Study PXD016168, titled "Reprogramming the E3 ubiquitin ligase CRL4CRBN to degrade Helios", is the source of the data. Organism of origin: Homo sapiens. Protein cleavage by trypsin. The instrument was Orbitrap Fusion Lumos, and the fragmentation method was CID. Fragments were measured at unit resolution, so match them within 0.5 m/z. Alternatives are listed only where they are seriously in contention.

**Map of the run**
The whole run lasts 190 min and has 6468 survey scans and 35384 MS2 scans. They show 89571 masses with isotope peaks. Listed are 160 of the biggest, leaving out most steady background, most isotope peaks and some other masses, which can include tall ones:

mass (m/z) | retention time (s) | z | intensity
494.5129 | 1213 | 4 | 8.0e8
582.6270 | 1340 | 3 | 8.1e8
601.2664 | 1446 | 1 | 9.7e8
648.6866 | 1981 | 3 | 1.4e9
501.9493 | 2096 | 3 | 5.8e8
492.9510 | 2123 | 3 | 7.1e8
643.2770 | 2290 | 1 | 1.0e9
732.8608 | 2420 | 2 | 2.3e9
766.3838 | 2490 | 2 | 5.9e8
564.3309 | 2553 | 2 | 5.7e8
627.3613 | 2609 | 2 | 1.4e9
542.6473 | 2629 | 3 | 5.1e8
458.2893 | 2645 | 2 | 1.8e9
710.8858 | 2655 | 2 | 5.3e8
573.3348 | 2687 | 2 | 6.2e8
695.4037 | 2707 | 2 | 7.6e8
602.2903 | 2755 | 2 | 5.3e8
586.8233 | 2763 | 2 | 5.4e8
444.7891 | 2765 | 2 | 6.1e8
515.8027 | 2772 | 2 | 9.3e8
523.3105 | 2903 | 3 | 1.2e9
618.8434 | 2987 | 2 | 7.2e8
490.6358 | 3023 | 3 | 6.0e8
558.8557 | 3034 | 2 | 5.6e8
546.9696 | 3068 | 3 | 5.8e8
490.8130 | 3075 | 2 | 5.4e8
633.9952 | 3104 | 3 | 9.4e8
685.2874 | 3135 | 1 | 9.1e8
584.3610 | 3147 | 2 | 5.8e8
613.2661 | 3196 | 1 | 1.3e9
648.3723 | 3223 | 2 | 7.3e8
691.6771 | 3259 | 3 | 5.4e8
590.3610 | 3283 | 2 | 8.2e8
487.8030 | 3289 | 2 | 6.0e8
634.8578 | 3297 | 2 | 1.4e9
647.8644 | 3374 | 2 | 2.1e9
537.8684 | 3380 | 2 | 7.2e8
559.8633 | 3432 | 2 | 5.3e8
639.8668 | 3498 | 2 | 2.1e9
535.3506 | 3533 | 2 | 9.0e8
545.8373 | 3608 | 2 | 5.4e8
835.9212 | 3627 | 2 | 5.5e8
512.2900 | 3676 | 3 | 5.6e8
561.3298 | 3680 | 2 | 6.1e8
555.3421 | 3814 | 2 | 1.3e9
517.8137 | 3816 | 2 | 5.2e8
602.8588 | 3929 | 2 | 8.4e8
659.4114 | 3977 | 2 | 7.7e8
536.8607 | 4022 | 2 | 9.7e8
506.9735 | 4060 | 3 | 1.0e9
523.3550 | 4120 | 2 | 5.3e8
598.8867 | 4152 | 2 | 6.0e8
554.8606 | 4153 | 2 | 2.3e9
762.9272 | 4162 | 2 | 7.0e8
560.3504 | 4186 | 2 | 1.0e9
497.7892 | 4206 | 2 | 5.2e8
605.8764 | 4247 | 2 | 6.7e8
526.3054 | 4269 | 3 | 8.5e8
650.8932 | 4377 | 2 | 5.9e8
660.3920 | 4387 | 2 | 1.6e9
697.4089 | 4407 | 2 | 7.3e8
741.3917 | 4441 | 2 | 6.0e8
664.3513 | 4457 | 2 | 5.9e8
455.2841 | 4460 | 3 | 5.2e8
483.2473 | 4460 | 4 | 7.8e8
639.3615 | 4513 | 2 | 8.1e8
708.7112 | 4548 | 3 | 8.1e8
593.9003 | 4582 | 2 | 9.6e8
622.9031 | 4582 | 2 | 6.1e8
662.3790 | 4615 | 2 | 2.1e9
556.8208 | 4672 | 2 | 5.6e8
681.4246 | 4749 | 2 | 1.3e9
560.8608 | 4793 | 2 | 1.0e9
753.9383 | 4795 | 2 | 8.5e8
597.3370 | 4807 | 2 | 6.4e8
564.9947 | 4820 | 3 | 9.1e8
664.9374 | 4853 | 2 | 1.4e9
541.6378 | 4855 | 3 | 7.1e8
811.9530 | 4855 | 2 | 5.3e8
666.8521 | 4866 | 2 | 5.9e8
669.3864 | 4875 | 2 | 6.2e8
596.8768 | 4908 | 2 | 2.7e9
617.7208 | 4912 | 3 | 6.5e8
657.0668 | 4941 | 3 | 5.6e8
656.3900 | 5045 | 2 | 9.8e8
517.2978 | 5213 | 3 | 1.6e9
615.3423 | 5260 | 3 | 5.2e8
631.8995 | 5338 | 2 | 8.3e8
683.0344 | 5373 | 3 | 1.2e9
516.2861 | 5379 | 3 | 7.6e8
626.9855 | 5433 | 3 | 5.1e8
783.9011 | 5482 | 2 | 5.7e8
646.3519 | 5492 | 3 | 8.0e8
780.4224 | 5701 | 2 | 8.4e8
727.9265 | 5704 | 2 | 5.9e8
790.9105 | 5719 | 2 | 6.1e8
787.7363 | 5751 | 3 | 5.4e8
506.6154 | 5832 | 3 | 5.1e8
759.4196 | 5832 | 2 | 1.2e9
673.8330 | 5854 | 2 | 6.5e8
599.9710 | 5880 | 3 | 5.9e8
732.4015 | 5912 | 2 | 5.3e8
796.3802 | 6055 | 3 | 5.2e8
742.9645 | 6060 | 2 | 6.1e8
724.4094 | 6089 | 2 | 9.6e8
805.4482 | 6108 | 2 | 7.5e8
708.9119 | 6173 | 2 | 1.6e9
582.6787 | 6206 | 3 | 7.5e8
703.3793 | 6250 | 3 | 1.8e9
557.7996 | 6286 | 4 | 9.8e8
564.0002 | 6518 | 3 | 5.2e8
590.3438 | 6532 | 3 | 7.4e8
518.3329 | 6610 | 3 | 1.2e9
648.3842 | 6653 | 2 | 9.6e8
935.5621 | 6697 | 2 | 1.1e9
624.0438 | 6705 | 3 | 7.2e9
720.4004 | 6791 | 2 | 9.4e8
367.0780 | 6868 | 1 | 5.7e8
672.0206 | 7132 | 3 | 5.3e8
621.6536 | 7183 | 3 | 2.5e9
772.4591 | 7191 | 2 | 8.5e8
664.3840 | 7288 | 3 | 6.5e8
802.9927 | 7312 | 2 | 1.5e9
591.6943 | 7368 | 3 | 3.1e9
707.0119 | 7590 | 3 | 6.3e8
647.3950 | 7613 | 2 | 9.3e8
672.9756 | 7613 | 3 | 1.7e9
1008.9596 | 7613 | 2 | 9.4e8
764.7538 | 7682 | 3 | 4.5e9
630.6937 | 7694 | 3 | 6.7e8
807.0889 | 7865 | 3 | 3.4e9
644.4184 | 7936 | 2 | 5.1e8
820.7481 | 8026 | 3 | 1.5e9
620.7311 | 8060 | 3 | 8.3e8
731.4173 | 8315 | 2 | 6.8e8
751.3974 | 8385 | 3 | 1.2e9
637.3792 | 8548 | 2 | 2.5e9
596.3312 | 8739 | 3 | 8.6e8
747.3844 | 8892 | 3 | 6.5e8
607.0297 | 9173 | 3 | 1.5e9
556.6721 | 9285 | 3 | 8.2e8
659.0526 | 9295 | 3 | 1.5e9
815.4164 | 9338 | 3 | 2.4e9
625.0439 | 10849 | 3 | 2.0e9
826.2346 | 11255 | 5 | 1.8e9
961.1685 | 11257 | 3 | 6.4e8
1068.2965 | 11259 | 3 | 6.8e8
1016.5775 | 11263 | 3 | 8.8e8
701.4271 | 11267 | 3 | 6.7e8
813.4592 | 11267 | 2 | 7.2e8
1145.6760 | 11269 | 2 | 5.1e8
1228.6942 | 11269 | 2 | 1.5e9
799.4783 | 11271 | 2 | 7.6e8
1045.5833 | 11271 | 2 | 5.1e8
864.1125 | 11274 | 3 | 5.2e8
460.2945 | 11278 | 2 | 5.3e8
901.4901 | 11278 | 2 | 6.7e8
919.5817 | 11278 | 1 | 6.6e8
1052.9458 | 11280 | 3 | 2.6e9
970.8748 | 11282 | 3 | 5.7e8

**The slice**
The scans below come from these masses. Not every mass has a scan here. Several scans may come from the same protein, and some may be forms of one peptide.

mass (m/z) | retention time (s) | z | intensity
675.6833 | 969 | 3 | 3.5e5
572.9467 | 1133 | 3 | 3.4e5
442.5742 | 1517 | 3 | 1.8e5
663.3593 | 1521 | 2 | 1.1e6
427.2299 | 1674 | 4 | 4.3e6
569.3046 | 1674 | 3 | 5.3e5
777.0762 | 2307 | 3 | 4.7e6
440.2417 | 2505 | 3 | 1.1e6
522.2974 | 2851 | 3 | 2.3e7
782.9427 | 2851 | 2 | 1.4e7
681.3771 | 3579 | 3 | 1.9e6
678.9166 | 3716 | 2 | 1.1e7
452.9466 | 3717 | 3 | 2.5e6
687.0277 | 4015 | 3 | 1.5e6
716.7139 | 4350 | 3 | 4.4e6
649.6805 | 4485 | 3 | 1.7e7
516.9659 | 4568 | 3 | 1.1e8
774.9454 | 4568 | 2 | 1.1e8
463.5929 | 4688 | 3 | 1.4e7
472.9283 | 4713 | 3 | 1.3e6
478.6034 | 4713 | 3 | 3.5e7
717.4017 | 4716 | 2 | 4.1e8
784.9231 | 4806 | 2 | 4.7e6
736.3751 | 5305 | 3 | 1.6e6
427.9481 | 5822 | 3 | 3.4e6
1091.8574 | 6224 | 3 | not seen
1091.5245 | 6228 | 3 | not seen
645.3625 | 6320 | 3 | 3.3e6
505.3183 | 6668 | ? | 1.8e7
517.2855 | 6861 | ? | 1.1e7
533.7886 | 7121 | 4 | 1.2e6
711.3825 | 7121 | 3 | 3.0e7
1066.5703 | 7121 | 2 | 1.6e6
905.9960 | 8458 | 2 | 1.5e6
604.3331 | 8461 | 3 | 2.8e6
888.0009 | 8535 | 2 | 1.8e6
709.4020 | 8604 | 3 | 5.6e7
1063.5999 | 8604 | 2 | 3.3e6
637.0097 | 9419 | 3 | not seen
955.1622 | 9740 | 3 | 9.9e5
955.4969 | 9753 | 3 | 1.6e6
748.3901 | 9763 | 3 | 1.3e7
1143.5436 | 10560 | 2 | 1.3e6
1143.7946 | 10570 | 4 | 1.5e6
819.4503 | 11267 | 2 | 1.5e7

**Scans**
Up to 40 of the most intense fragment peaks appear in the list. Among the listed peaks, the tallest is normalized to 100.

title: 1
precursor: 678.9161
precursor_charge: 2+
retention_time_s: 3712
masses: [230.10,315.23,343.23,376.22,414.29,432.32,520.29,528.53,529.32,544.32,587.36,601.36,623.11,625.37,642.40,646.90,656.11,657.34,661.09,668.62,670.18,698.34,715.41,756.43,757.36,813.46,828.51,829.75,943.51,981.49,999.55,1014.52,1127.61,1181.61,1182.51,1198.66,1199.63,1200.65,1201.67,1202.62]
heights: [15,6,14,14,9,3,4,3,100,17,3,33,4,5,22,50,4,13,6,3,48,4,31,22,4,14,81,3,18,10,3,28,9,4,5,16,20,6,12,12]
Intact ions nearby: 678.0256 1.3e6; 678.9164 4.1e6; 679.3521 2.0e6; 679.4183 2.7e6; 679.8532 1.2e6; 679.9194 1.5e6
Assigned peaks: {"376.22": "y1 +K[TMT6plex]", "544.32": "y3 +PA", "601.36": "y4 +G", "715.41": "y5 +N", "828.51": "y6 +I", "943.51": "y7 +D", "1014.52": "y8 +A", "343.23": "b1 +[TMT6plex]-L", "414.29": "b2 +A", "529.32": "b3 +D", "642.40": "b4 +I", "756.43": "b5 +N", "813.46": "b6 +G", "981.49": "b8 +PA", "698.34": "y5-NH3", "625.37": "b4-NH3", "315.23": "a1", "670.18": "precursor-H2O++", "757.36": "b5 isotope"}
Call: [TMT6plex]-LADINGPAK[TMT6plex] [secure]

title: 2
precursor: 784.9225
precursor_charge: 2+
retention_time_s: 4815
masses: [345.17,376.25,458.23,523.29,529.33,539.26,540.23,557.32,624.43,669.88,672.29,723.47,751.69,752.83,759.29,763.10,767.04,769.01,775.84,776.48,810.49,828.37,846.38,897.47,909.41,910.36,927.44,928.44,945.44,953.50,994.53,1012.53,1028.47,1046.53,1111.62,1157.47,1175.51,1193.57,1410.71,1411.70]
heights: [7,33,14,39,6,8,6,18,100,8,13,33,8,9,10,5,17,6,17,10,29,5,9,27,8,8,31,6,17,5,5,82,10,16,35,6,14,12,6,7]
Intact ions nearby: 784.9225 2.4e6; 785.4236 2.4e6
Assigned peaks: {"376.25": "y1 +K[TMT6plex]", "523.29": "y2 +F", "624.43": "y3 +T", "723.47": "y4 +V", "810.49": "y5 +S", "897.47": "y6 +S", "1012.53": "y7 +D", "1111.62": "y8 +V", "669.88": "y10++ +NL", "345.17": "b3 +TEN", "458.23": "b4 +L", "557.32": "b5 +V", "672.29": "b6 +D", "759.29": "b7 +S", "846.38": "b8 +S", "945.44": "b9 +V", "1046.53": "b10 +T", "1193.57": "b11 +F", "994.53": "y7-H2O", "539.26": "b5-H2O", "828.37": "b8-H2O", "927.44": "b9-H2O", "1028.47": "b10-H2O", "1175.51": "b11-H2O", "529.33": "a5", "775.84": "precursor-H2O++"}
Call: TENLVDSSVTFK[TMT6plex] [secure]

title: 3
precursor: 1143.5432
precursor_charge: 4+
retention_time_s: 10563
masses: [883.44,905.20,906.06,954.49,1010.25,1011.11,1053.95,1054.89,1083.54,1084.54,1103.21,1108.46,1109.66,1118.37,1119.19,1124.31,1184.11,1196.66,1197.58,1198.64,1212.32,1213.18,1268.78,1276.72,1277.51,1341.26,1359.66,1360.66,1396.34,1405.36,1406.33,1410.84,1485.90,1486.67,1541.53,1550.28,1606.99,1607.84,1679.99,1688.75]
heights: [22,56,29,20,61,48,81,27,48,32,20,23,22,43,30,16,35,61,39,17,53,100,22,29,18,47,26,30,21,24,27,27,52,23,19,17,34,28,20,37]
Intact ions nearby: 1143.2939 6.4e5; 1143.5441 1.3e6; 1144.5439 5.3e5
Assigned peaks: {"1053.95": "y18++", "1118.37": "y19++ +E", "1184.11": "y20++ +M", "1212.32": "y21++ +G", "1341.26": "y23++ +EQ", "1485.90": "y25++ +C[Carbamidomethyl]E", "1606.99": "y27++ +NQ", "883.44": "b6", "954.49": "b7 +A", "1083.54": "b8 +E", "1196.66": "b9 +I", "1359.66": "b10 +Y", "1103.21": "b17++", "1276.72": "y22++ or b20++", "1084.54": "b8 isotope", "1197.58": "b9 isotope"}
Call: [TMT6plex]-IPQDSIAEIYNQC[Carbamidomethyl]EEQGMESPLPAEDDN[Deamidated]AIREHLC[Carbamidomethyl]IR [outside chance]

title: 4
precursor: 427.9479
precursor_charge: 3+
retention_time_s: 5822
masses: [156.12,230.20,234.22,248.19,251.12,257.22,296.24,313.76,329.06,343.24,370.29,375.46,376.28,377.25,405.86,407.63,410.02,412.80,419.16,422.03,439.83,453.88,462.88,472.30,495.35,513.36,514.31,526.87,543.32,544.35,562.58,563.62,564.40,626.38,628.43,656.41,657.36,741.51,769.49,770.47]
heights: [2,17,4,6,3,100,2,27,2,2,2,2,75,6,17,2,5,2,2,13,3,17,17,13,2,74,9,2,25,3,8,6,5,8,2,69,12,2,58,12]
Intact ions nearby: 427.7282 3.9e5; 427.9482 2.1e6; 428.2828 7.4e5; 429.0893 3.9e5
Assigned peaks: {"376.28": "y1 +K[TMT6plex]", "513.36": "y2 +H", "257.22": "y2++", "626.38": "y3 +L", "370.29": "y4++ +L", "405.86": "y5++ +A", "343.24": "b1 +[TMT6plex]-I", "472.30": "b2 +E", "543.32": "b3 +A", "656.41": "b4 +L", "769.49": "b5 +L", "453.88": "b6++ +H", "313.76": "y3++ or y6+++", "422.03": "precursor-H2O+++", "377.25": "y1 isotope", "514.31": "y2 isotope", "544.35": "b3 isotope", "657.36": "b4 isotope", "770.47": "b5 isotope"}
Call: [TMT6plex]-IEALLHK[TMT6plex] [secure]

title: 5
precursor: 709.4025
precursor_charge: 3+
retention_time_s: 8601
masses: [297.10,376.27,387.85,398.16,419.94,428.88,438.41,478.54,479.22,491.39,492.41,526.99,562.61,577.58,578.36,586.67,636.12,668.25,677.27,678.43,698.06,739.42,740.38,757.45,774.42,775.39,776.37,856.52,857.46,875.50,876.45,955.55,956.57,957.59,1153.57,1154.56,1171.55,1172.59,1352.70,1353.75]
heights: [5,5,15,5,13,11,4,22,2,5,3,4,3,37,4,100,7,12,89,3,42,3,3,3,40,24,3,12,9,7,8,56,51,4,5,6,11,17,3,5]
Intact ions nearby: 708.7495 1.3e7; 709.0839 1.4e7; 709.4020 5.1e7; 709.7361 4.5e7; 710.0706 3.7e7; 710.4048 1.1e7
Assigned peaks: {"376.27": "y1 +K[TMT6plex]", "491.39": "y2 +D", "774.42": "y4 +PW", "387.85": "y4++", "875.50": "y5 +T", "438.41": "y5++", "1171.55": "y8 +PAQ", "586.67": "y8++", "636.12": "y9++ +V", "856.52": "b6", "428.88": "b6++", "955.55": "b7 +V", "478.54": "b7++", "526.99": "b8++ +P", "562.61": "b9++ +A", "876.45": "b14++", "1153.57": "y8-H2O", "1154.56": "y8-NH3", "739.42": "b5-H2O", "668.25": "b11-H2O++ or b11-NH3++", "677.27": "y3 or b11++", "775.39": "y4 isotope"}
Call: [TMT6plex]-IEPSTVVPAQTPWDK[TMT6plex] [secure]

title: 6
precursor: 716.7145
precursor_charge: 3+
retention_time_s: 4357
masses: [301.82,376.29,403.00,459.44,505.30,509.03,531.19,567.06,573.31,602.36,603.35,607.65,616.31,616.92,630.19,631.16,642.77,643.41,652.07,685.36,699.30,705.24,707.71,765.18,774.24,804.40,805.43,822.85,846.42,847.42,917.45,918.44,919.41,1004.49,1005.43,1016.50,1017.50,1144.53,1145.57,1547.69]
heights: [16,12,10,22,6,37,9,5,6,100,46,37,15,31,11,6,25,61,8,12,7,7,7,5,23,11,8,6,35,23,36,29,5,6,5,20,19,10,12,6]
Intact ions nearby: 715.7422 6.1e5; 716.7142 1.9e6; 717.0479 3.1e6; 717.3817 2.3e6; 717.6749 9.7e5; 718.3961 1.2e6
Assigned peaks: {"376.29": "y1 +K[TMT6plex]", "505.30": "y2 +E", "602.36": "y3 +P", "301.82": "y3++", "846.42": "y5 +ED", "1004.49": "y7 +SA", "567.06": "y8++ +Q", "804.40": "b5", "1016.50": "b7 +IV", "509.03": "b7++", "1144.53": "b8 +Q", "573.31": "b8++", "652.07": "b10++ +SA", "774.24": "b12++ +ED", "822.85": "b13++ +P", "699.30": "y4-H2O", "642.77": "b10-H2O++", "459.44": "y6++ or b6++", "616.31": "y9++ or b9++", "917.45": "y6 or b6", "603.35": "y3 isotope", "847.42": "y5 isotope", "1005.43": "y7 isotope"}
Call: [TMT6plex]-EM[Oxidation]GQLIVQSAEDPEK[TMT6plex] [secure]

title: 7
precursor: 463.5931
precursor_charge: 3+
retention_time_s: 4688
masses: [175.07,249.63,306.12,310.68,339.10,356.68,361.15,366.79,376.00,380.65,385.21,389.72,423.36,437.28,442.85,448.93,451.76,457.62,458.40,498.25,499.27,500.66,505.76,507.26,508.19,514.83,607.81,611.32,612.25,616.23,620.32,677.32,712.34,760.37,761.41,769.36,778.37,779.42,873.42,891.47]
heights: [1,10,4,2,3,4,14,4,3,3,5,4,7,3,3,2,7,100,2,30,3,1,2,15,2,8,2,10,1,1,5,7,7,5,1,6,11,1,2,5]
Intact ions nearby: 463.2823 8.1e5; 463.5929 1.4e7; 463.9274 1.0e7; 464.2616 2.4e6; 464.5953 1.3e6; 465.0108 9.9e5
Assigned peaks: {"175.07": "y1 +R", "361.15": "y2 +W", "498.25": "y3 +H", "249.63": "y3++", "611.32": "y4 +I", "306.12": "y4++", "712.34": "y5 +T", "356.68": "y5++", "769.36": "y6 +G", "385.21": "y6++", "507.26": "b2 +[TMT6plex]-YN", "620.32": "b3 +L", "677.32": "b4 +G", "339.10": "b4++", "778.37": "b5 +T", "389.72": "b5++", "891.47": "b6 +I", "514.83": "b7++ +H", "760.37": "b5-H2O", "380.65": "b5-H2O++", "437.28": "b6-H2O++", "505.76": "b7-H2O++", "457.62": "precursor-H2O+++", "499.27": "y3 isotope", "508.19": "b2 isotope", "612.25": "y4 isotope", "761.41": "b5-H2O isotope", "779.42": "b5 isotope"}
Call: [TMT6plex]-YNLGTIHWR [secure]

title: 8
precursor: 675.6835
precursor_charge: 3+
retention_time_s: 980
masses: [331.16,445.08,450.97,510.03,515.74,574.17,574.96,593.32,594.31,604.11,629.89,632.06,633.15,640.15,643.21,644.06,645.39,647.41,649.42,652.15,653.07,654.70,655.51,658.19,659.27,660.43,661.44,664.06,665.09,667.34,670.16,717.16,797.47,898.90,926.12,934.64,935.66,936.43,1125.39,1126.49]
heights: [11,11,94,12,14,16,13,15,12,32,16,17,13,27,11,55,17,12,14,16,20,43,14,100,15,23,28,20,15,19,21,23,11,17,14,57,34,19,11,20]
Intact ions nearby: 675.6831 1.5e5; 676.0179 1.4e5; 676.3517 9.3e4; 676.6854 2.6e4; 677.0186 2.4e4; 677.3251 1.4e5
Assigned peaks: {"593.32": "y3 +C[Carbamidomethyl]GK[TMT6plex]", "1125.39": "y7", "331.16": "b1 +[TMT6plex]-T", "450.97": "b4++ +K[TMT6plex]PD", "515.74": "b5++ +E", "717.16": "b8++ +C[Carbamidomethyl]NE", "660.43": "a2 or y9-H2O++"}
Call: [TMT6plex]-TK[TMT6plex]PDEC[Carbamidomethyl]NEC[Carbamidomethyl]GK[TMT6plex] [probable]

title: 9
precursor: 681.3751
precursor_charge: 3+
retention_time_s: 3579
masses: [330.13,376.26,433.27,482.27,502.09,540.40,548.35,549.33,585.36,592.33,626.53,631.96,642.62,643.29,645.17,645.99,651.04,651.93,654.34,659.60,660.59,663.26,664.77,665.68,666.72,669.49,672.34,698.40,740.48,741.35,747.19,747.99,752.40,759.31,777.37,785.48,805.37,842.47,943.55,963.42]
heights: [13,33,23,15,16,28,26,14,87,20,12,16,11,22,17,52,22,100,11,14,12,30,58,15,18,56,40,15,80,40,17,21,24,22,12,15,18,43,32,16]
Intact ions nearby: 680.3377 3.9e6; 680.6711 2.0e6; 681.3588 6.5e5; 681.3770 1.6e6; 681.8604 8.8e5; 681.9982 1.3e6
Assigned peaks: {"376.26": "y1 +K[TMT6plex]", "592.33": "y3 +SE", "752.40": "y4 +C[Carbamidomethyl]", "963.42": "y7 +GT[Dehydrated]A", "482.27": "y7++", "651.93": "y11++", "669.49": "b4", "740.48": "b5 +A", "540.40": "b9++", "645.99": "b12++ +GT[Dehydrated]A", "805.37": "y5-H2O", "330.13": "a1", "741.35": "b5 isotope"}
Call: [TMT6plex]-QVLVAPGNAGT[Dehydrated]AC[Carbamidomethyl]SEK[TMT6plex] [outside chance]

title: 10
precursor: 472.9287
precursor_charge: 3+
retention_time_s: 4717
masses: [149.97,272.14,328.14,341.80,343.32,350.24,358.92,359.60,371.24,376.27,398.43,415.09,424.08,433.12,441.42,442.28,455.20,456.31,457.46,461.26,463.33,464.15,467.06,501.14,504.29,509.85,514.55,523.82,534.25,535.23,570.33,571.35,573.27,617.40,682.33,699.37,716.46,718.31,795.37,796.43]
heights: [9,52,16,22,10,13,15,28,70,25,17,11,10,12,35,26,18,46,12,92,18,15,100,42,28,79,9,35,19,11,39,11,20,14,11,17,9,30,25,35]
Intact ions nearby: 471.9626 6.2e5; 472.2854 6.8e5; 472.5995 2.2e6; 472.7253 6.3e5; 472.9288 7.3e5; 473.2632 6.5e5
Assigned peaks: {"272.14": "y2 +PR", "371.24": "y3 +V", "534.25": "y4 +Y", "718.31": "y6 +N[Ammonia-loss]S", "359.60": "y6++", "424.08": "y7++ +E", "343.32": "b1 +[TMT6plex]-L", "456.31": "b2 +L", "570.33": "b3 +N", "699.37": "b4 +E", "796.43": "b5 +N[Ammonia-loss]", "523.82": "b7++ +SY", "573.27": "b8++ +V", "682.33": "b4-NH3", "467.06": "precursor-H2O+++", "457.46": "b2 isotope", "571.35": "b3 isotope"}
Call: [TMT6plex]-LLNEN[Ammonia-loss]SYVPR [favoured]

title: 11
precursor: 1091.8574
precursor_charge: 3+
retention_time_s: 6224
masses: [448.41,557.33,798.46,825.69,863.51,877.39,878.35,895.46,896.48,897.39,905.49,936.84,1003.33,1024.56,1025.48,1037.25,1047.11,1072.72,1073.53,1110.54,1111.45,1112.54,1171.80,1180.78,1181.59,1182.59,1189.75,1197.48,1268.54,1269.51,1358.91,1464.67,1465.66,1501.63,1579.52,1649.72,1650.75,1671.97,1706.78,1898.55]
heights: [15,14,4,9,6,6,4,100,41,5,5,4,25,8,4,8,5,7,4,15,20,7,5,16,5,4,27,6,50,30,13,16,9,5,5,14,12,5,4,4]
Assigned peaks: {"557.33": "y5", "798.46": "y8 +PGS", "895.46": "y9 +P", "448.41": "y9++", "1024.56": "y10 +E", "1111.45": "y11 +S", "1003.33": "y21++", "863.51": "b5", "1110.54": "b7 +SC[Carbamidomethyl]", "1197.48": "b8 +S", "1268.54": "b9 +A", "1464.67": "b11 +PV", "1649.72": "b13 +NA", "1706.78": "b14 +G", "1189.75": "b21++", "1358.91": "b25++", "877.39": "y9-H2O", "936.84": "b16-H2O++", "1072.72": "b19-H2O++", "1180.78": "b21-H2O++", "878.35": "y9-H2O isotope", "896.48": "y9 isotope", "1025.48": "y10 isotope", "1112.54": "y11 isotope", "1269.51": "b9 isotope", "1650.75": "b13 isotope"}
Call: [TMT6plex]-LTC[Carbamidomethyl]MQSC[Carbamidomethyl]SAPVNAGPSSLASEPPGSPSTPR isolated at M+1 [secure]

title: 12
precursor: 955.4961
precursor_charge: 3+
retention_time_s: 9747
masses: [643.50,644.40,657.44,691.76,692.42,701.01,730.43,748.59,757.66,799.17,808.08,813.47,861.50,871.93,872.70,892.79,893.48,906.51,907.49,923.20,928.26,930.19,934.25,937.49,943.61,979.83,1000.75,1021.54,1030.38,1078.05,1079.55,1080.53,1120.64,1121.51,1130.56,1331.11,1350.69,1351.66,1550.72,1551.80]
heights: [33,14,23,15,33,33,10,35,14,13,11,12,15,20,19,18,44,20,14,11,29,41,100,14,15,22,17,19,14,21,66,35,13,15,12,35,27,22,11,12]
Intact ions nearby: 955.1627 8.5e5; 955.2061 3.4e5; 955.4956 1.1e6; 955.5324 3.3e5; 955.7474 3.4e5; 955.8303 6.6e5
Assigned peaks: {"692.42": "y6", "906.51": "y8 +TI", "1120.64": "y10 +DV", "1350.69": "y12 +TE", "1550.72": "y14 +SI", "892.79": "y16++ +PH", "1079.55": "b8", "657.44": "b10++ +PH", "701.01": "b11++ +S", "757.66": "b12++ +I", "808.08": "b13++ +T", "930.19": "b15++ +ED", "979.83": "b16++ +V", "1030.38": "b17++ +T", "1130.56": "b19++ +IS", "748.59": "b12-H2O++", "799.17": "b13-H2O++", "1078.05": "b18-NH3++ or b18-H2O++", "907.49": "y8 isotope", "1080.53": "b8 isotope", "1351.66": "y12 isotope", "1551.80": "y14 isotope"}
Call: [TMT6plex]-SGLFTNTEPHSITEDVTISAVM[Oxidation]LR isolated at M+1 [probable]

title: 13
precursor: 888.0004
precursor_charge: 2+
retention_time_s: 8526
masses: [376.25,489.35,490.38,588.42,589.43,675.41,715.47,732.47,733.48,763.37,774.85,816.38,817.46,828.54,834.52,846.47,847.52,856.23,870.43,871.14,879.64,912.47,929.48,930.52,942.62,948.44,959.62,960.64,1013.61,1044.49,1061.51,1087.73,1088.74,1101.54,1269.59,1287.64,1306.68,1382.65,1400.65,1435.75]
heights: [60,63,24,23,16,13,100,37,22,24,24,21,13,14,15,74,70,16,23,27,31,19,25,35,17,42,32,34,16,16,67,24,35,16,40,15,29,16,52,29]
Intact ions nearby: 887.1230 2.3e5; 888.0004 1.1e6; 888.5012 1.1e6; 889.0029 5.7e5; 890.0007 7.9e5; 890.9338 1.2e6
Assigned peaks: {"376.25": "y1 +K[TMT6plex]", "489.35": "y2 +L", "588.42": "y3 +V", "675.41": "y4 +S", "732.47": "y5 +G", "846.47": "y6 +N", "959.62": "y7 +I", "1087.73": "y8 +Q", "816.38": "b7", "929.48": "b8 +I", "715.47": "y5-NH3", "828.54": "y6-H2O", "942.62": "y7-NH3", "1287.64": "y10-H2O", "912.47": "b8-NH3", "1269.59": "b12-NH3", "1382.65": "b13-NH3", "490.38": "y2 isotope", "733.48": "y5 isotope", "817.46": "b7 isotope"}
Call: NLIESMQINGSVLK[TMT6plex] [secure]

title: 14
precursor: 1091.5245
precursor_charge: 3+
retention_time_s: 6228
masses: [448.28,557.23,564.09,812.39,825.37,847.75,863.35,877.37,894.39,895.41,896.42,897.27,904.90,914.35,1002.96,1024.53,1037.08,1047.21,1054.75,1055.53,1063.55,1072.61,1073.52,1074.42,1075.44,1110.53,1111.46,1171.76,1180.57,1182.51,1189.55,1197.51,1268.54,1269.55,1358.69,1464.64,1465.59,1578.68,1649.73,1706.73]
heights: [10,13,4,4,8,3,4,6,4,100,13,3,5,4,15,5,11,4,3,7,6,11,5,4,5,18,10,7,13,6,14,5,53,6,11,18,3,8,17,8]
Assigned peaks: {"557.23": "y5", "895.41": "y9", "448.28": "y9++", "1024.53": "y10 +E", "1111.46": "y11 +S", "1182.51": "y12 +A", "812.39": "y17++", "847.75": "y18++ +A", "904.90": "y19++ +N", "1002.96": "y21++ +PV", "863.35": "b5", "1110.53": "b7 +SC[Carbamidomethyl]", "1197.51": "b8 +S", "1268.54": "b9 +A", "1464.64": "b11 +PV", "1578.68": "b12 +N", "1649.73": "b13 +A", "825.37": "b13++", "1706.73": "b14 +G", "1189.55": "b21++", "1358.69": "b25++", "877.37": "y9-H2O", "1037.08": "b18-H2O++", "1072.61": "b19-H2O++", "1180.57": "b21-H2O++ or b8-NH3", "896.42": "y9 isotope"}
Call: [TMT6plex]-LTC[Carbamidomethyl]MQSC[Carbamidomethyl]SAPVNAGPSSLASEPPGSPSTPR [secure]

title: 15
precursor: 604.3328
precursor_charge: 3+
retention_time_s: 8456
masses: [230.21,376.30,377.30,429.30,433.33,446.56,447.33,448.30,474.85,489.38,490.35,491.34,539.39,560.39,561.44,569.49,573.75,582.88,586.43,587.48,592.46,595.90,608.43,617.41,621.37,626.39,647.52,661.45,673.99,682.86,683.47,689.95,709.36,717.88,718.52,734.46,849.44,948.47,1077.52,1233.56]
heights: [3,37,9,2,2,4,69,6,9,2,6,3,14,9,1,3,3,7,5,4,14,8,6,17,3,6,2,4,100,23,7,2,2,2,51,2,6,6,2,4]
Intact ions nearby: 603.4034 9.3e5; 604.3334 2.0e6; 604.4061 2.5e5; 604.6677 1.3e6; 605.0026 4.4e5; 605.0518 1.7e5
Assigned peaks: {"376.30": "y1 +K[TMT6plex]", "447.33": "y2 +A", "560.39": "y3 +L", "647.52": "y4 +S", "734.46": "y5 +S", "717.88": "y11++", "849.44": "b5", "948.47": "b6 +V", "474.85": "b6++", "1077.52": "b7 +E", "539.39": "b7++", "582.88": "b8++ +S", "626.39": "b9++ +S", "682.86": "b10++ +L", "718.52": "b11++ +A", "429.30": "y2-H2O", "573.75": "b8-H2O++", "1233.56": "b9-H2O", "617.41": "b9-H2O++", "673.99": "b10-H2O++", "448.30": "y2 isotope", "561.44": "y3 isotope"}
Call: [TMT6plex]-FDDELVESSLAK[TMT6plex] [secure]

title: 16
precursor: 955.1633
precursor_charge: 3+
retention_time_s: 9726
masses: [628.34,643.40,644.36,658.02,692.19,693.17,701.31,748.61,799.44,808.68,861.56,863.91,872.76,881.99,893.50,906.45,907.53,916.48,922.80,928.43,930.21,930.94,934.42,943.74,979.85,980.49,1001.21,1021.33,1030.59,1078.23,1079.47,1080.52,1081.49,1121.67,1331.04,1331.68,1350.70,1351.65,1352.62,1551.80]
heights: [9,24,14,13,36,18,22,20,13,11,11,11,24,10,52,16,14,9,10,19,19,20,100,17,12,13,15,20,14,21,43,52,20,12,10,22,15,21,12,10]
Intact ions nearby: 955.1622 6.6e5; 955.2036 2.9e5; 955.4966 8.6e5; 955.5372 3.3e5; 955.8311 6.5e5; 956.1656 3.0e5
Assigned peaks: {"692.19": "y6", "906.45": "y8 +TI", "1350.70": "y12", "1079.47": "b8", "872.76": "b14++", "930.21": "b15++ +D", "979.85": "b16++ +V", "693.17": "y6 isotope"}
Call: [TMT6plex]-SGLFTNTEPHSITEDVTISAVM[Oxidation]LR [probable]

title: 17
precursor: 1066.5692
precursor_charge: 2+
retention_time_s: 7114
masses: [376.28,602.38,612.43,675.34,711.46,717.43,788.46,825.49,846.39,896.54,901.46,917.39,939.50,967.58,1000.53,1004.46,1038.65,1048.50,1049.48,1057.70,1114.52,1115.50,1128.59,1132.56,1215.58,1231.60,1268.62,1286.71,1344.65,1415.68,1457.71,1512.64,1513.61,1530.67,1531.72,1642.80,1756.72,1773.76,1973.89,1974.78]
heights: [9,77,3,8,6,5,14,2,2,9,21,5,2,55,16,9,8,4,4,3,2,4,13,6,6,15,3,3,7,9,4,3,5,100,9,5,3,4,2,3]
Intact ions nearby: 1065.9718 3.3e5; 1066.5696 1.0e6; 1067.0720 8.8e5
Against scan 6, this peptide measures about 16.00 Da lighter. Shared peaks include scan 6's y1, y3, y5 and y7. Moved by the same mass: that scan's b5 to 788.46, b7 to 1000.53, b8 to 1128.59.
Assigned peaks: {"376.28": "y1 +K[TMT6plex]", "602.38": "y3 +PE", "717.43": "y4 +D", "846.39": "y5 +E", "917.39": "y6 +A", "1004.46": "y7 +S", "1132.56": "y8 +Q", "1231.60": "y9 +V", "1344.65": "y10 +I", "1457.71": "y11 +L", "1642.80": "y13 +GQ", "1773.76": "y14 +M", "675.34": "b4", "788.46": "b5 +L", "901.46": "b6 +I", "1000.53": "b7 +V", "1128.59": "b8 +Q", "1215.58": "b9 +S", "1286.71": "b10 +A", "1415.68": "b11 +E", "1530.67": "b12 +D", "1114.52": "y8-H2O", "1115.50": "y8-NH3", "1268.62": "b10-H2O", "1512.64": "b12-H2O", "1513.61": "b12-NH3", "1057.70": "precursor-H2O++", "1531.72": "b12 isotope"}
Call: [TMT6plex]-EMGQLIVQSAEDPEK[TMT6plex] [secure]

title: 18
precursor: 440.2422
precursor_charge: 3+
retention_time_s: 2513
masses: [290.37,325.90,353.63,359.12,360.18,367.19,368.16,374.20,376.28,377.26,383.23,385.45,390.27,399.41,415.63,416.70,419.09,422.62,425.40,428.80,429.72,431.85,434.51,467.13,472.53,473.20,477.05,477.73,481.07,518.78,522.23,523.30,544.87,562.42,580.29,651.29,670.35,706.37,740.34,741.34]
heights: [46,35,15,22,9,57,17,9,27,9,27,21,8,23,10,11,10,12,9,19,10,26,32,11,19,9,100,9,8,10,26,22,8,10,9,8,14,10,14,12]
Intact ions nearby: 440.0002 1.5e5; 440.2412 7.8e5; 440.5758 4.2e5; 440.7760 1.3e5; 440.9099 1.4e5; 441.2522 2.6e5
Assigned peaks: {"359.12": "y3 +LAR", "522.23": "y4 +Y", "740.34": "y6 +AF", "477.05": "y8++ +PD", "367.19": "b1 +[TMT6plex]-H", "290.37": "b3++ +PD", "325.90": "b4++ +A", "399.41": "b5++ +F", "481.07": "b6++ +Y", "651.29": "y5-H2O", "390.27": "b5-H2O++", "434.51": "precursor-H2O+++", "368.16": "b1 isotope"}
Call: [TMT6plex]-HPDAFYLAR [secure]

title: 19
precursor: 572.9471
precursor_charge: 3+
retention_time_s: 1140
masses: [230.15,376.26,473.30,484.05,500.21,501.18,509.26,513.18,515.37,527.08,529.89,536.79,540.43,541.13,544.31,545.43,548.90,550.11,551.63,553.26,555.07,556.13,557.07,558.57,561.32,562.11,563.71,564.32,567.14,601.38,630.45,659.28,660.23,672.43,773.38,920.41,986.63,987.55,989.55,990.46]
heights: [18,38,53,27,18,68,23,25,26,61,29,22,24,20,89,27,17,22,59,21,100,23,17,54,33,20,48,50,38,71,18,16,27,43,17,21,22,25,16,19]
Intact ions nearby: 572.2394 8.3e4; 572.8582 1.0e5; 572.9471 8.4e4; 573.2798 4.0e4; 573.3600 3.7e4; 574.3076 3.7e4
Assigned peaks: {"660.23": "y6", "529.89": "y9++ +NFH", "544.31": "b3 +[TMT6plex]-LNS", "659.28": "b4 +D", "773.38": "b5 +N", "920.41": "b6 +F", "567.14": "precursor-H2O+++"}
Call: [TMT6plex]-LNSDNFHDANANR [favoured]

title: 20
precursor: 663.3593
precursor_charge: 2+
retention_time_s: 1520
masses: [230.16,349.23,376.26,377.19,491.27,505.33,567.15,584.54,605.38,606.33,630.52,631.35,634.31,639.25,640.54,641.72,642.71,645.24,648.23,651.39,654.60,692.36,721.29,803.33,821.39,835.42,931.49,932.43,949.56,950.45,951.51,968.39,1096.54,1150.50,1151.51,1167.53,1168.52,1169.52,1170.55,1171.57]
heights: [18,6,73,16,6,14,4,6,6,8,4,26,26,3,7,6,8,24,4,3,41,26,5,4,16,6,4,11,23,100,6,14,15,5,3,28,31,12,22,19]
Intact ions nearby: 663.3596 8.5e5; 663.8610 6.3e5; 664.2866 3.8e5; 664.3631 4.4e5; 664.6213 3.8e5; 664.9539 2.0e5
Assigned peaks: {"376.26": "y1 +K[TMT6plex]", "491.27": "y2 +D", "605.38": "y3 +N", "692.36": "y4 +S", "821.39": "y5 +E", "949.56": "y6 +Q", "377.19": "b1 +[TMT6plex]-F", "505.33": "b2 +Q", "634.31": "b3 +E", "721.29": "b4 +S", "835.42": "b5 +N", "950.45": "b6 +D", "803.33": "y5-H2O", "931.49": "y6-H2O", "349.23": "a1", "606.33": "a3", "932.43": "b6-H2O or y6-NH3", "654.60": "precursor-H2O++", "951.51": "b6 isotope"}
Call: [TMT6plex]-FQESNDK[TMT6plex] [secure]

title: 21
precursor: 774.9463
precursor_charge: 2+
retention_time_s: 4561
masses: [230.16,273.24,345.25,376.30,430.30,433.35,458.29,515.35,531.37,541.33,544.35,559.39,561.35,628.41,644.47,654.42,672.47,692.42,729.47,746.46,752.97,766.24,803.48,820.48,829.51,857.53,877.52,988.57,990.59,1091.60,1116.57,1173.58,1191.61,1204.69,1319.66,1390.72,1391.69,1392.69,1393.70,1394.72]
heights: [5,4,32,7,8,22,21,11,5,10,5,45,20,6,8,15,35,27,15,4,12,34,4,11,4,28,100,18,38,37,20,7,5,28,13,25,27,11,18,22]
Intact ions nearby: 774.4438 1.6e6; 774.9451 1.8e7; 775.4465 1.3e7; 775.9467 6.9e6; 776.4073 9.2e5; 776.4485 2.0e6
Assigned peaks: {"376.30": "y1 +K[TMT6plex]", "433.35": "y2 +G", "561.35": "y3 +Q", "692.42": "y4 +M", "820.48": "y5 +Q", "877.52": "y6 +G", "990.59": "y7 +I", "1091.60": "y8 +T", "1204.69": "y9 +L", "345.25": "b1 +[TMT6plex]-D", "458.29": "b2 +L", "559.39": "b3 +T", "672.47": "b4 +I", "729.47": "b5 +G", "857.53": "b6 +Q", "988.57": "b7 +M", "1116.57": "b8 +Q", "1173.58": "b9 +G", "544.35": "y3-NH3", "803.48": "y5-NH3", "541.33": "b3-H2O", "654.42": "b4-H2O", "430.30": "a2", "531.37": "a3", "644.47": "a4", "829.51": "a6", "766.24": "precursor-H2O++"}
Call: [TMT6plex]-DLTIGQMQGK[TMT6plex] [secure]

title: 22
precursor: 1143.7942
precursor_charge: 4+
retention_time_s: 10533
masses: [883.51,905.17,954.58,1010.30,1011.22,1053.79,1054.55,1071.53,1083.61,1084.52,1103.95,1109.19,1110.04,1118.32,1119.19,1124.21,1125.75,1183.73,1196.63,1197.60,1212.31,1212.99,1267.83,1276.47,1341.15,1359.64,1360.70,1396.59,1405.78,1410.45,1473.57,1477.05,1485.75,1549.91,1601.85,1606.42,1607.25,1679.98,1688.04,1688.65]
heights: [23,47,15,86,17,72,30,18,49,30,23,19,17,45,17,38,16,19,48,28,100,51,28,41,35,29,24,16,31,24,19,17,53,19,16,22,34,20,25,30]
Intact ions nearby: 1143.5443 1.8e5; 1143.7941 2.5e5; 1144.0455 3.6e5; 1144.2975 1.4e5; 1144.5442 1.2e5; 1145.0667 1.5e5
Assigned peaks: {"1396.59": "y11", "905.17": "y15++", "1053.79": "y18++ +SPL", "1118.32": "y19++ +E", "1183.73": "y20++ +M", "1212.31": "y21++ +G", "1606.42": "y27++", "1688.04": "y28++ +Y", "1125.75": "y28+++", "883.51": "b6", "954.58": "b7 +A", "1083.61": "b8 +E", "1196.63": "b9 +I", "1359.64": "b10 +Y", "1473.57": "b11 +N", "1601.85": "b12 +Q", "1109.19": "y19-H2O++", "1276.47": "b20++ or y22++", "1084.52": "b8 isotope", "1197.60": "b9 isotope", "1360.70": "b10 isotope"}
Call: [TMT6plex]-IPQDSIAEIYNQC[Carbamidomethyl]EEQGMESPLPAEDDNAIREHLC[Carbamidomethyl]IR isolated at M+2 [favoured]; [TMT6plex]-IPQDSIAEIYNQC[Carbamidomethyl]EEQGMESPLPAEDDN[Deamidated]AIREHLC[Carbamidomethyl]IR isolated at M+1 [outside chance]; [TMT6plex]-IPQDSIAEIYNQC[Carbamidomethyl]EEQ[Deamidated]GMESPLPAEDDNAIREHLC[Carbamidomethyl]IR isolated at M+1 [outside chance]
A deamidated peptide is hard to tell from a heavier isotope of the unmodified one.

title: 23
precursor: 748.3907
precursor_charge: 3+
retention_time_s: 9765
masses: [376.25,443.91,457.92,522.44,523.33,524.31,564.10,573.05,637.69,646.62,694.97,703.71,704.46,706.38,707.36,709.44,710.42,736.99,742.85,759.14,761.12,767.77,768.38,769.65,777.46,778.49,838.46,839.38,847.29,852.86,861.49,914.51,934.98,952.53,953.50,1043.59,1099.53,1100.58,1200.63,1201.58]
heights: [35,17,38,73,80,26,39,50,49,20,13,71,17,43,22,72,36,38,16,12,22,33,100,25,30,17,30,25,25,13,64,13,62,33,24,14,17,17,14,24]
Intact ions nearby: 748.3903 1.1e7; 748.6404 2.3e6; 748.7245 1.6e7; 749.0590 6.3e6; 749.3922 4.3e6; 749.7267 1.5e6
Assigned peaks: {"376.25": "y1 +K[TMT6plex]", "523.33": "y2 +F", "709.44": "y3 +W", "838.46": "y4 +E", "952.53": "y5 +N", "1099.53": "y6 +F", "1200.63": "y7 +T", "769.65": "y10++ +AHE", "706.38": "b4", "777.46": "b5 +A", "914.51": "b6 +H", "457.92": "b6++", "1043.59": "b7 +E", "522.44": "b7++", "573.05": "b8++ +T", "646.62": "b9++ +F", "703.71": "b10++ +N", "767.77": "b11++ +E", "524.31": "y2 isotope", "707.36": "b4 isotope", "710.42": "y3 isotope", "778.49": "b5 isotope", "953.50": "y5 isotope"}
Call: [TMT6plex]-AYLEAHETFNEWFK[TMT6plex] [secure]

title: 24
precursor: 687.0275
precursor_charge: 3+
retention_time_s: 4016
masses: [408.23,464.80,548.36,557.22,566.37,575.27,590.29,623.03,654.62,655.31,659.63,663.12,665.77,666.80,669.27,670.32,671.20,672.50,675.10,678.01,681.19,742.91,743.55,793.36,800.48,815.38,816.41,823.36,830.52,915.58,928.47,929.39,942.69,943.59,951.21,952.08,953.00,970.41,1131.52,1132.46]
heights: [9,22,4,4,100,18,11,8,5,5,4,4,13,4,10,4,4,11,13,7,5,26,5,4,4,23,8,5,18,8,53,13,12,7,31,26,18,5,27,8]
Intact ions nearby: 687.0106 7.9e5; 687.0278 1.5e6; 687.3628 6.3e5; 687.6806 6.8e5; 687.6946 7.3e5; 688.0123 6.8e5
Assigned peaks: {"742.91": "y10++", "800.48": "y11++ +D", "575.27": "b3 +[TMT6plex]-TED", "823.36": "b5 +TF", "970.41": "b6 +F", "830.52": "b10++", "557.22": "b3-H2O", "681.19": "precursor-H2O+++"}
Call: [TMT6plex]-TEDTFFMSNK[TMT6plex]PQR [secure]

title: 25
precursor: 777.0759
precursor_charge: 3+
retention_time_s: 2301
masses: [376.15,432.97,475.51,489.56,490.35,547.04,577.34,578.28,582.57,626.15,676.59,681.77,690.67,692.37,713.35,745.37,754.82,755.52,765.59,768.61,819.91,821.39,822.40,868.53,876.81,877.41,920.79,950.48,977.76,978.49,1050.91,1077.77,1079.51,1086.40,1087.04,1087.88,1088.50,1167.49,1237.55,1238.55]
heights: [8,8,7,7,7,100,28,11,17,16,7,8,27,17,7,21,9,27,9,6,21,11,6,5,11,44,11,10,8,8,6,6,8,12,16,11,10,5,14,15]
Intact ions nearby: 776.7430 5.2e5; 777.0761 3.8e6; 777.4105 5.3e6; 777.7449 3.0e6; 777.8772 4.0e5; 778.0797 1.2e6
Assigned peaks: {"490.35": "y2 +NK[TMT6plex]", "577.34": "y3 +S", "692.37": "y4 +D", "821.39": "y5 +E", "950.48": "y6 +E", "1079.51": "y7 +E", "1237.55": "y9 +AS", "432.97": "b3++ +[TMT6plex]-K[TMT6plex]YN", "489.56": "b4++ +L", "547.04": "b5++ +D", "582.57": "b6++ +A", "626.15": "b7++ +S", "690.67": "b8++ +E", "754.82": "b9++ +E", "819.91": "b10++ +E", "877.41": "b11++ +D", "920.79": "b12++ +S", "376.15": "y1 or b2++", "578.28": "y3 isotope", "822.40": "y5 isotope"}
Call: [TMT6plex]-K[TMT6plex]YNLDASEEEDSNK[TMT6plex] [secure]

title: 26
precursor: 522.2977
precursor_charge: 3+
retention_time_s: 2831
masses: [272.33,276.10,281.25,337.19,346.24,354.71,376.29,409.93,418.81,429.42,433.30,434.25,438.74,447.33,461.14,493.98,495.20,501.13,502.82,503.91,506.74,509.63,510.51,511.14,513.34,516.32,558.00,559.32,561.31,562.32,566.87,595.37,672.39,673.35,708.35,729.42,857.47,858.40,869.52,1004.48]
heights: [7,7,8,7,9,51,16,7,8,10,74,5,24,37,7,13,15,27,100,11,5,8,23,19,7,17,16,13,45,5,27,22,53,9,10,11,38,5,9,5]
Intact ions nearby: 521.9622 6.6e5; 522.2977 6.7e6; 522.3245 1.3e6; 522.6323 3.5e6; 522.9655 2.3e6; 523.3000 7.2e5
Compared with scan 21, the neutral mass is about 15.99 Da heavier. The peaks in common include scan 21's b3, b4, b5, b6, y1, y2 and y3. Shifted by that mass: that scan's b7 to 1004.48, y4 to 708.35.
Assigned peaks: {"376.29": "y1 +K[TMT6plex]", "433.30": "y2 +G", "561.31": "y3 +Q", "281.25": "y3++", "708.35": "y4 +M[Oxidation]", "354.71": "y4++", "418.81": "y5++ +Q", "447.33": "y6++ +G", "559.32": "b3 +[TMT6plex]-DLT", "672.39": "b4 +I", "729.42": "b5 +G", "857.47": "b6 +Q", "429.42": "b6++", "1004.48": "b7 +M[Oxidation]", "502.82": "b7++", "566.87": "b8++ +Q", "595.37": "b9++ +G", "493.98": "b7-H2O++", "558.00": "b8-H2O++", "516.32": "precursor-H2O+++", "434.25": "y2 isotope", "562.32": "y3 isotope", "673.35": "b4 isotope", "858.40": "b6 isotope"}
Call: [TMT6plex]-DLTIGQM[Oxidation]QGK[TMT6plex] [secure]

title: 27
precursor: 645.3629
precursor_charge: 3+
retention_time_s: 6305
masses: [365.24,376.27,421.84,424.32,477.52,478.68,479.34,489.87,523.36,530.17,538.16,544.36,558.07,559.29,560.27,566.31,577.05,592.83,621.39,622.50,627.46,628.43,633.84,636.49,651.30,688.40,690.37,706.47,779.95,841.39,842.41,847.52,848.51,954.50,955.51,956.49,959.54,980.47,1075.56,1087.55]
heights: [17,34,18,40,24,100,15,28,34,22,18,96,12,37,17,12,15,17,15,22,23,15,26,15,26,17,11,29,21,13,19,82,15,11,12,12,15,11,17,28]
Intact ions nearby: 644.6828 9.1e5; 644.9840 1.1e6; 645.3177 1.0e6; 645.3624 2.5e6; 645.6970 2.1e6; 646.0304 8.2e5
Assigned peaks: {"376.27": "y1 +K[TMT6plex]", "523.36": "y2 +F", "651.30": "y3 +Q", "847.52": "y5 +PV", "424.32": "y5++", "489.87": "y6++ +M", "566.31": "b3 +[TMT6plex]-AQH", "365.24": "b4++ +Y", "842.41": "b5 +I", "421.84": "b5++", "478.68": "b6++ +N", "1087.55": "b7 +M", "544.36": "b7++", "592.83": "b8++ +P", "706.47": "b10++ +VQ", "779.95": "b11++ +F", "1075.56": "y7-NH3", "848.51": "y5 isotope"}
Call: [TMT6plex]-AQHYINMPVQFK[TMT6plex] [secure]

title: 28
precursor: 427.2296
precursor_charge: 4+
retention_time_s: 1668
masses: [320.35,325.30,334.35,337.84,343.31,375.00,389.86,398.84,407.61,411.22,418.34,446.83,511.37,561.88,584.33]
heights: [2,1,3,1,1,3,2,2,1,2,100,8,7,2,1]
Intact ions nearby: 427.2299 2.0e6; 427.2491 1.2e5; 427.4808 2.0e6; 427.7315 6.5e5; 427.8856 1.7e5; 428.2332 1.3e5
Assigned peaks: {"446.83": "y7++", "561.88": "y9++ +TE", "375.00": "y9+++", "398.84": "b6-H2O++"}
Call: [TMT6plex]-IPGSTEAFPHQHR [probable]

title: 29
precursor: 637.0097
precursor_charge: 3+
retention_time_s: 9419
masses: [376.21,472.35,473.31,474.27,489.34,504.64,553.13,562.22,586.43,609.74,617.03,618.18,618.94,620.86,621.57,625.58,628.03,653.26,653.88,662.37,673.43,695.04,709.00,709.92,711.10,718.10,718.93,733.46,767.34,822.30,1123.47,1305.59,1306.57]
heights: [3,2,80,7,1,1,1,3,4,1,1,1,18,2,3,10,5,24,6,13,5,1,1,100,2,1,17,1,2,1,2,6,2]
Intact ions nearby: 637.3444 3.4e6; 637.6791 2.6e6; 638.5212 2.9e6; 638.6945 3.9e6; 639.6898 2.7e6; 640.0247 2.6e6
Assigned peaks: {"376.21": "y1 +K[TMT6plex]", "473.31": "y2 +P", "586.43": "y3 +L", "673.43": "y4 +S", "822.30": "b6", "1123.47": "b8 +WD", "562.22": "b8++", "618.94": "b9++ +L", "662.37": "b10++ +S", "718.93": "b11++ +L", "767.34": "b12++ +P", "1305.59": "b10-H2O", "653.26": "b10-H2O++", "709.92": "b11-H2O++", "474.27": "y2 isotope", "1306.57": "b10-H2O isotope"}
Call: [TMT6plex]-ASMSDTWDLSLPK[TMT6plex] [secure]

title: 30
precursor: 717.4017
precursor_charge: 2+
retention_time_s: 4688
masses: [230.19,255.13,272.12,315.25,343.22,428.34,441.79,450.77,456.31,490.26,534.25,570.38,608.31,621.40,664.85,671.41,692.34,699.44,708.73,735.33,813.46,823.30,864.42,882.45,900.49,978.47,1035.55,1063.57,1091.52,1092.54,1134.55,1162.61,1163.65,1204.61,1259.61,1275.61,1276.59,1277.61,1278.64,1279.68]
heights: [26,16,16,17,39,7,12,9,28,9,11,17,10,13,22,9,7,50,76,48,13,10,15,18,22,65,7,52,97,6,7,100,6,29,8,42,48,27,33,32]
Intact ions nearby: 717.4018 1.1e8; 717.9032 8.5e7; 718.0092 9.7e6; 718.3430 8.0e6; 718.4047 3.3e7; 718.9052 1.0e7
Assigned peaks: {"272.12": "y2 +PR", "534.25": "y4 +YV", "621.40": "y5 +S", "735.33": "y6 +N", "864.42": "y7 +E", "978.47": "y8 +N", "1091.52": "y9 +L", "343.22": "b1 +[TMT6plex]-L", "456.31": "b2 +L", "570.38": "b3 +N", "699.44": "b4 +E", "813.46": "b5 +N", "900.49": "b6 +S", "1063.57": "b7 +Y", "1162.61": "b8 +V", "1259.61": "b9 +P", "255.13": "y2-NH3", "882.45": "b6-H2O", "315.25": "a1", "428.34": "a2", "671.41": "a4", "1035.55": "a7", "1134.55": "a8", "708.73": "precursor-H2O++", "1092.54": "y9 isotope", "1163.65": "b8 isotope"}
Call: [TMT6plex]-LLNENSYVPR [secure]

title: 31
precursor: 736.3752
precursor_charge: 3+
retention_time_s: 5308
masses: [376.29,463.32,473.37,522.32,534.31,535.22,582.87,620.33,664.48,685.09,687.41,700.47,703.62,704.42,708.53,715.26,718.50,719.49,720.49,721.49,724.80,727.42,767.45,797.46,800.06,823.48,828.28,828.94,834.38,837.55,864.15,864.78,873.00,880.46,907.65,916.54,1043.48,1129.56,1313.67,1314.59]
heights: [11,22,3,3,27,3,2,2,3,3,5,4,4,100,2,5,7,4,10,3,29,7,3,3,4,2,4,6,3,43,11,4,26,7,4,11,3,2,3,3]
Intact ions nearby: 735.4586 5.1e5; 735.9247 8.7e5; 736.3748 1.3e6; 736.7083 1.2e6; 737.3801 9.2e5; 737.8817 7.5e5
Assigned peaks: {"376.29": "y1 +K[TMT6plex]", "463.32": "y2 +S", "534.31": "y3 +A", "720.49": "y4 +W", "834.38": "y5 +N", "582.87": "y8++ +QDS", "664.48": "y9++ +Y", "620.33": "b6", "767.45": "b7 +F", "880.46": "b8 +L", "1043.48": "b9 +Y", "522.32": "b9++", "687.41": "b12++ +QDS", "837.55": "b14++ +NW", "873.00": "b15++ +A", "916.54": "b16++ +S", "864.15": "b15-H2O++", "535.22": "y3 isotope", "721.49": "y4 isotope"}
Call: HPVTGQFLYQDSNWASK[TMT6plex] [secure]

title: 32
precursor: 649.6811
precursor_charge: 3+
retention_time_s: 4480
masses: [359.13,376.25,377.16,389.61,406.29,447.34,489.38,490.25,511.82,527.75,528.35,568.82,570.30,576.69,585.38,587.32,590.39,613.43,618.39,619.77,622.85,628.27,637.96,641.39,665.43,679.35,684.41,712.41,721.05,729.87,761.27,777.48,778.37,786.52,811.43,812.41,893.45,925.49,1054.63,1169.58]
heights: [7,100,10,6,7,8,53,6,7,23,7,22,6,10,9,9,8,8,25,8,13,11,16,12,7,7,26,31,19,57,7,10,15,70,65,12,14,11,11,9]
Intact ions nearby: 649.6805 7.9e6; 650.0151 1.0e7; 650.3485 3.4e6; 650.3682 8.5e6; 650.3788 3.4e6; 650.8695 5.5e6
Assigned peaks: {"376.25": "y1 +K[TMT6plex]", "489.38": "y2 +L", "618.39": "y3 +E", "778.37": "y4 +C[Carbamidomethyl]", "389.61": "y4++", "893.45": "y5 +D", "447.34": "y5++", "511.82": "y6++ +E", "568.82": "y7++ +N", "528.35": "b3 +[TMT6plex]-PSN", "641.39": "b4 +L", "712.41": "b5 +A", "406.29": "b6++ +V", "925.49": "b7 +N", "1054.63": "b8 +E", "527.75": "b8++", "1169.58": "b9 +D", "585.38": "b9++", "665.43": "b10++ +C[Carbamidomethyl]", "729.87": "b11++ +E", "786.52": "b12++ +L", "721.05": "b11-H2O++", "777.48": "b12-H2O++", "613.43": "a4", "684.41": "a5", "377.16": "y1 isotope", "490.25": "y2 isotope"}
Call: [TMT6plex]-PSNLAVNEDC[Carbamidomethyl]ELK[TMT6plex] [secure]

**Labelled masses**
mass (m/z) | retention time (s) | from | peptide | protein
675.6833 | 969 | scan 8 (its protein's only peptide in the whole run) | [TMT6plex]-TK[TMT6plex]PDEC[Carbamidomethyl]NEC[Carbamidomethyl]GK[TMT6plex] | RBAK (rests on one peptide)
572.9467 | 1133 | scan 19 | [TMT6plex]-LNSDNFHDANANR (uncertain) | CEP192, if the peptide is right
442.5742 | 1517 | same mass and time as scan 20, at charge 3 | [TMT6plex]-FQESNDK[TMT6plex] | ANAPC1
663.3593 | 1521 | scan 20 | [TMT6plex]-FQESNDK[TMT6plex] | ANAPC1
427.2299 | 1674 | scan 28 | [TMT6plex]-IPGSTEAFPHQHR | SIN3A
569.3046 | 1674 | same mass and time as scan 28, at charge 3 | [TMT6plex]-IPGSTEAFPHQHR | SIN3A
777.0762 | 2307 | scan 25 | [TMT6plex]-K[TMT6plex]YNLDASEEEDSNK[TMT6plex] | ZRANB2
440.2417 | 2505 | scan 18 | [TMT6plex]-HPDAFYLAR | MCRS1
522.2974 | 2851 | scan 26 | [TMT6plex]-DLTIGQM[Oxidation]QGK[TMT6plex] | PPME1
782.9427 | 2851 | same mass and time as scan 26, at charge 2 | [TMT6plex]-DLTIGQM[Oxidation]QGK[TMT6plex] | PPME1
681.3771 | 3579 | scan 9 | [TMT6plex]-QVLVAPGNAGT[Dehydrated]AC[Carbamidomethyl]SEK[TMT6plex] (only a guess) | GART, if the peptide is right
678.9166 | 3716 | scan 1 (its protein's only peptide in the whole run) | [TMT6plex]-LADINGPAK[TMT6plex] | PDE3A (or a close relative) (rests on one peptide)
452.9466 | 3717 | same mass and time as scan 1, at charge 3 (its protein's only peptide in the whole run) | [TMT6plex]-LADINGPAK[TMT6plex] | PDE3A (or a close relative) (rests on one peptide)
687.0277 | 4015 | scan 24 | [TMT6plex]-TEDTFFMSNK[TMT6plex]PQR | CEP192
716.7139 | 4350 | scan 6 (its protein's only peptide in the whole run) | [TMT6plex]-EM[Oxidation]GQLIVQSAEDPEK[TMT6plex] | DENND10 (or a close relative) (rests on one peptide)
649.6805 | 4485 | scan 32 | [TMT6plex]-PSNLAVNEDC[Carbamidomethyl]ELK[TMT6plex] | MAPK14
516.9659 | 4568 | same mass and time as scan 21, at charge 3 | [TMT6plex]-DLTIGQMQGK[TMT6plex] | PPME1
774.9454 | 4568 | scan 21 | [TMT6plex]-DLTIGQMQGK[TMT6plex] | PPME1
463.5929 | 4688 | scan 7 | [TMT6plex]-YNLGTIHWR | TONSL
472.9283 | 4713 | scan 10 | [TMT6plex]-LLNEN[Ammonia-loss]SYVPR (uncertain) | TFRC, if the peptide is right
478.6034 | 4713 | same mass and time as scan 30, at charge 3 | [TMT6plex]-LLNENSYVPR | TFRC
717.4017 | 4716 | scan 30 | [TMT6plex]-LLNENSYVPR | TFRC
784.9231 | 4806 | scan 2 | TENLVDSSVTFK[TMT6plex] | VAMP7
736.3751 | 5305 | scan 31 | HPVTGQFLYQDSNWASK[TMT6plex] | TFRC
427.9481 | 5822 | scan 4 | [TMT6plex]-IEALLHK[TMT6plex] | PITRM1
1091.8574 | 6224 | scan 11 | [TMT6plex]-LTC[Carbamidomethyl]MQSC[Carbamidomethyl]SAPVNAGPSSLASEPPGSPSTPR isolated at M+1 | TONSL
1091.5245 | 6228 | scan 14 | [TMT6plex]-LTC[Carbamidomethyl]MQSC[Carbamidomethyl]SAPVNAGPSSLASEPPGSPSTPR | TONSL
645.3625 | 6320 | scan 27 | [TMT6plex]-AQHYINMPVQFK[TMT6plex] | CEP192
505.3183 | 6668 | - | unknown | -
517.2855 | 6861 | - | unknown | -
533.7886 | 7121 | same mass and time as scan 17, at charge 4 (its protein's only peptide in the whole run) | [TMT6plex]-EMGQLIVQSAEDPEK[TMT6plex] | DENND10 (or a close relative) (rests on one peptide)
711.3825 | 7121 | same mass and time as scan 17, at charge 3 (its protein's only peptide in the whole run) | [TMT6plex]-EMGQLIVQSAEDPEK[TMT6plex] | DENND10 (or a close relative) (rests on one peptide)
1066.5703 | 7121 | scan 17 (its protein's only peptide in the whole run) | [TMT6plex]-EMGQLIVQSAEDPEK[TMT6plex] | DENND10 (or a close relative) (rests on one peptide)
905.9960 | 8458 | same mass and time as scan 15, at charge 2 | [TMT6plex]-FDDELVESSLAK[TMT6plex] | MCRS1
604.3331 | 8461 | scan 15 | [TMT6plex]-FDDELVESSLAK[TMT6plex] | MCRS1
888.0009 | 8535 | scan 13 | NLIESMQINGSVLK[TMT6plex] | GART
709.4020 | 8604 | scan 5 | [TMT6plex]-IEPSTVVPAQTPWDK[TMT6plex] | PITRM1
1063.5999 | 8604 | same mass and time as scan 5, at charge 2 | [TMT6plex]-IEPSTVVPAQTPWDK[TMT6plex] | PITRM1
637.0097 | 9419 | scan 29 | [TMT6plex]-ASMSDTWDLSLPK[TMT6plex] | CEP192
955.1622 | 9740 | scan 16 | [TMT6plex]-SGLFTNTEPHSITEDVTISAVM[Oxidation]LR | NUP107
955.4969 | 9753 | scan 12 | [TMT6plex]-SGLFTNTEPHSITEDVTISAVM[Oxidation]LR isolated at M+1 | NUP107
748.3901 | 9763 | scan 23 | [TMT6plex]-AYLEAHETFNEWFK[TMT6plex] | NUP107
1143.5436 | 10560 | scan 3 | [TMT6plex]-IPQDSIAEIYNQC[Carbamidomethyl]EEQGMESPLPAEDDN[Deamidated]AIREHLC[Carbamidomethyl]IR (only a guess) | NUP107, if the peptide is right
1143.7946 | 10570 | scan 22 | [TMT6plex]-IPQDSIAEIYNQC[Carbamidomethyl]EEQGMESPLPAEDDNAIREHLC[Carbamidomethyl]IR isolated at M+2 (uncertain) | NUP107
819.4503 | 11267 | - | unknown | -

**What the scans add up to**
- Scans 4 and 5: 2 peptides of Presequence protease, mitochondrial (PITRM1, Q5JRX3). These scans cover residues 291-305 and 425-431 of its 1037 residues.
- Scans 7, 11 and 14: 2 peptides of Tonsoku-like protein (TONSL, Q96HA7). These scans cover residues 206-214 and 881-910 of its 1378 residues.
- Scans 12, 16, 22 and 23: 3 peptides of Nuclear pore complex protein Nup107 (NUP107, P57740). These scans cover residues 119-142 and 715-765 of its 925 residues. Scan 3 may belong here too.
- Scans 15 and 18: 2 peptides of Microspherule protein 1 (MCRS1, Q96EZ8). These scans cover residues 57-68 and 238-246 of its 462 residues.
- Scans 24, 27 and 29: 3 peptides of Centrosomal protein of 192 kDa (CEP192, Q8TEP8). These scans cover residues 688-700, 803-815 and 2493-2504 of its 2537 residues. Scan 19 may belong here too.
- Scans 30 and 31: 2 peptides of Transferrin receptor protein 1 (TFRC, P02786). These scans cover residues 146-155 and 515-531 of its 760 residues. Scan 10 may belong here too.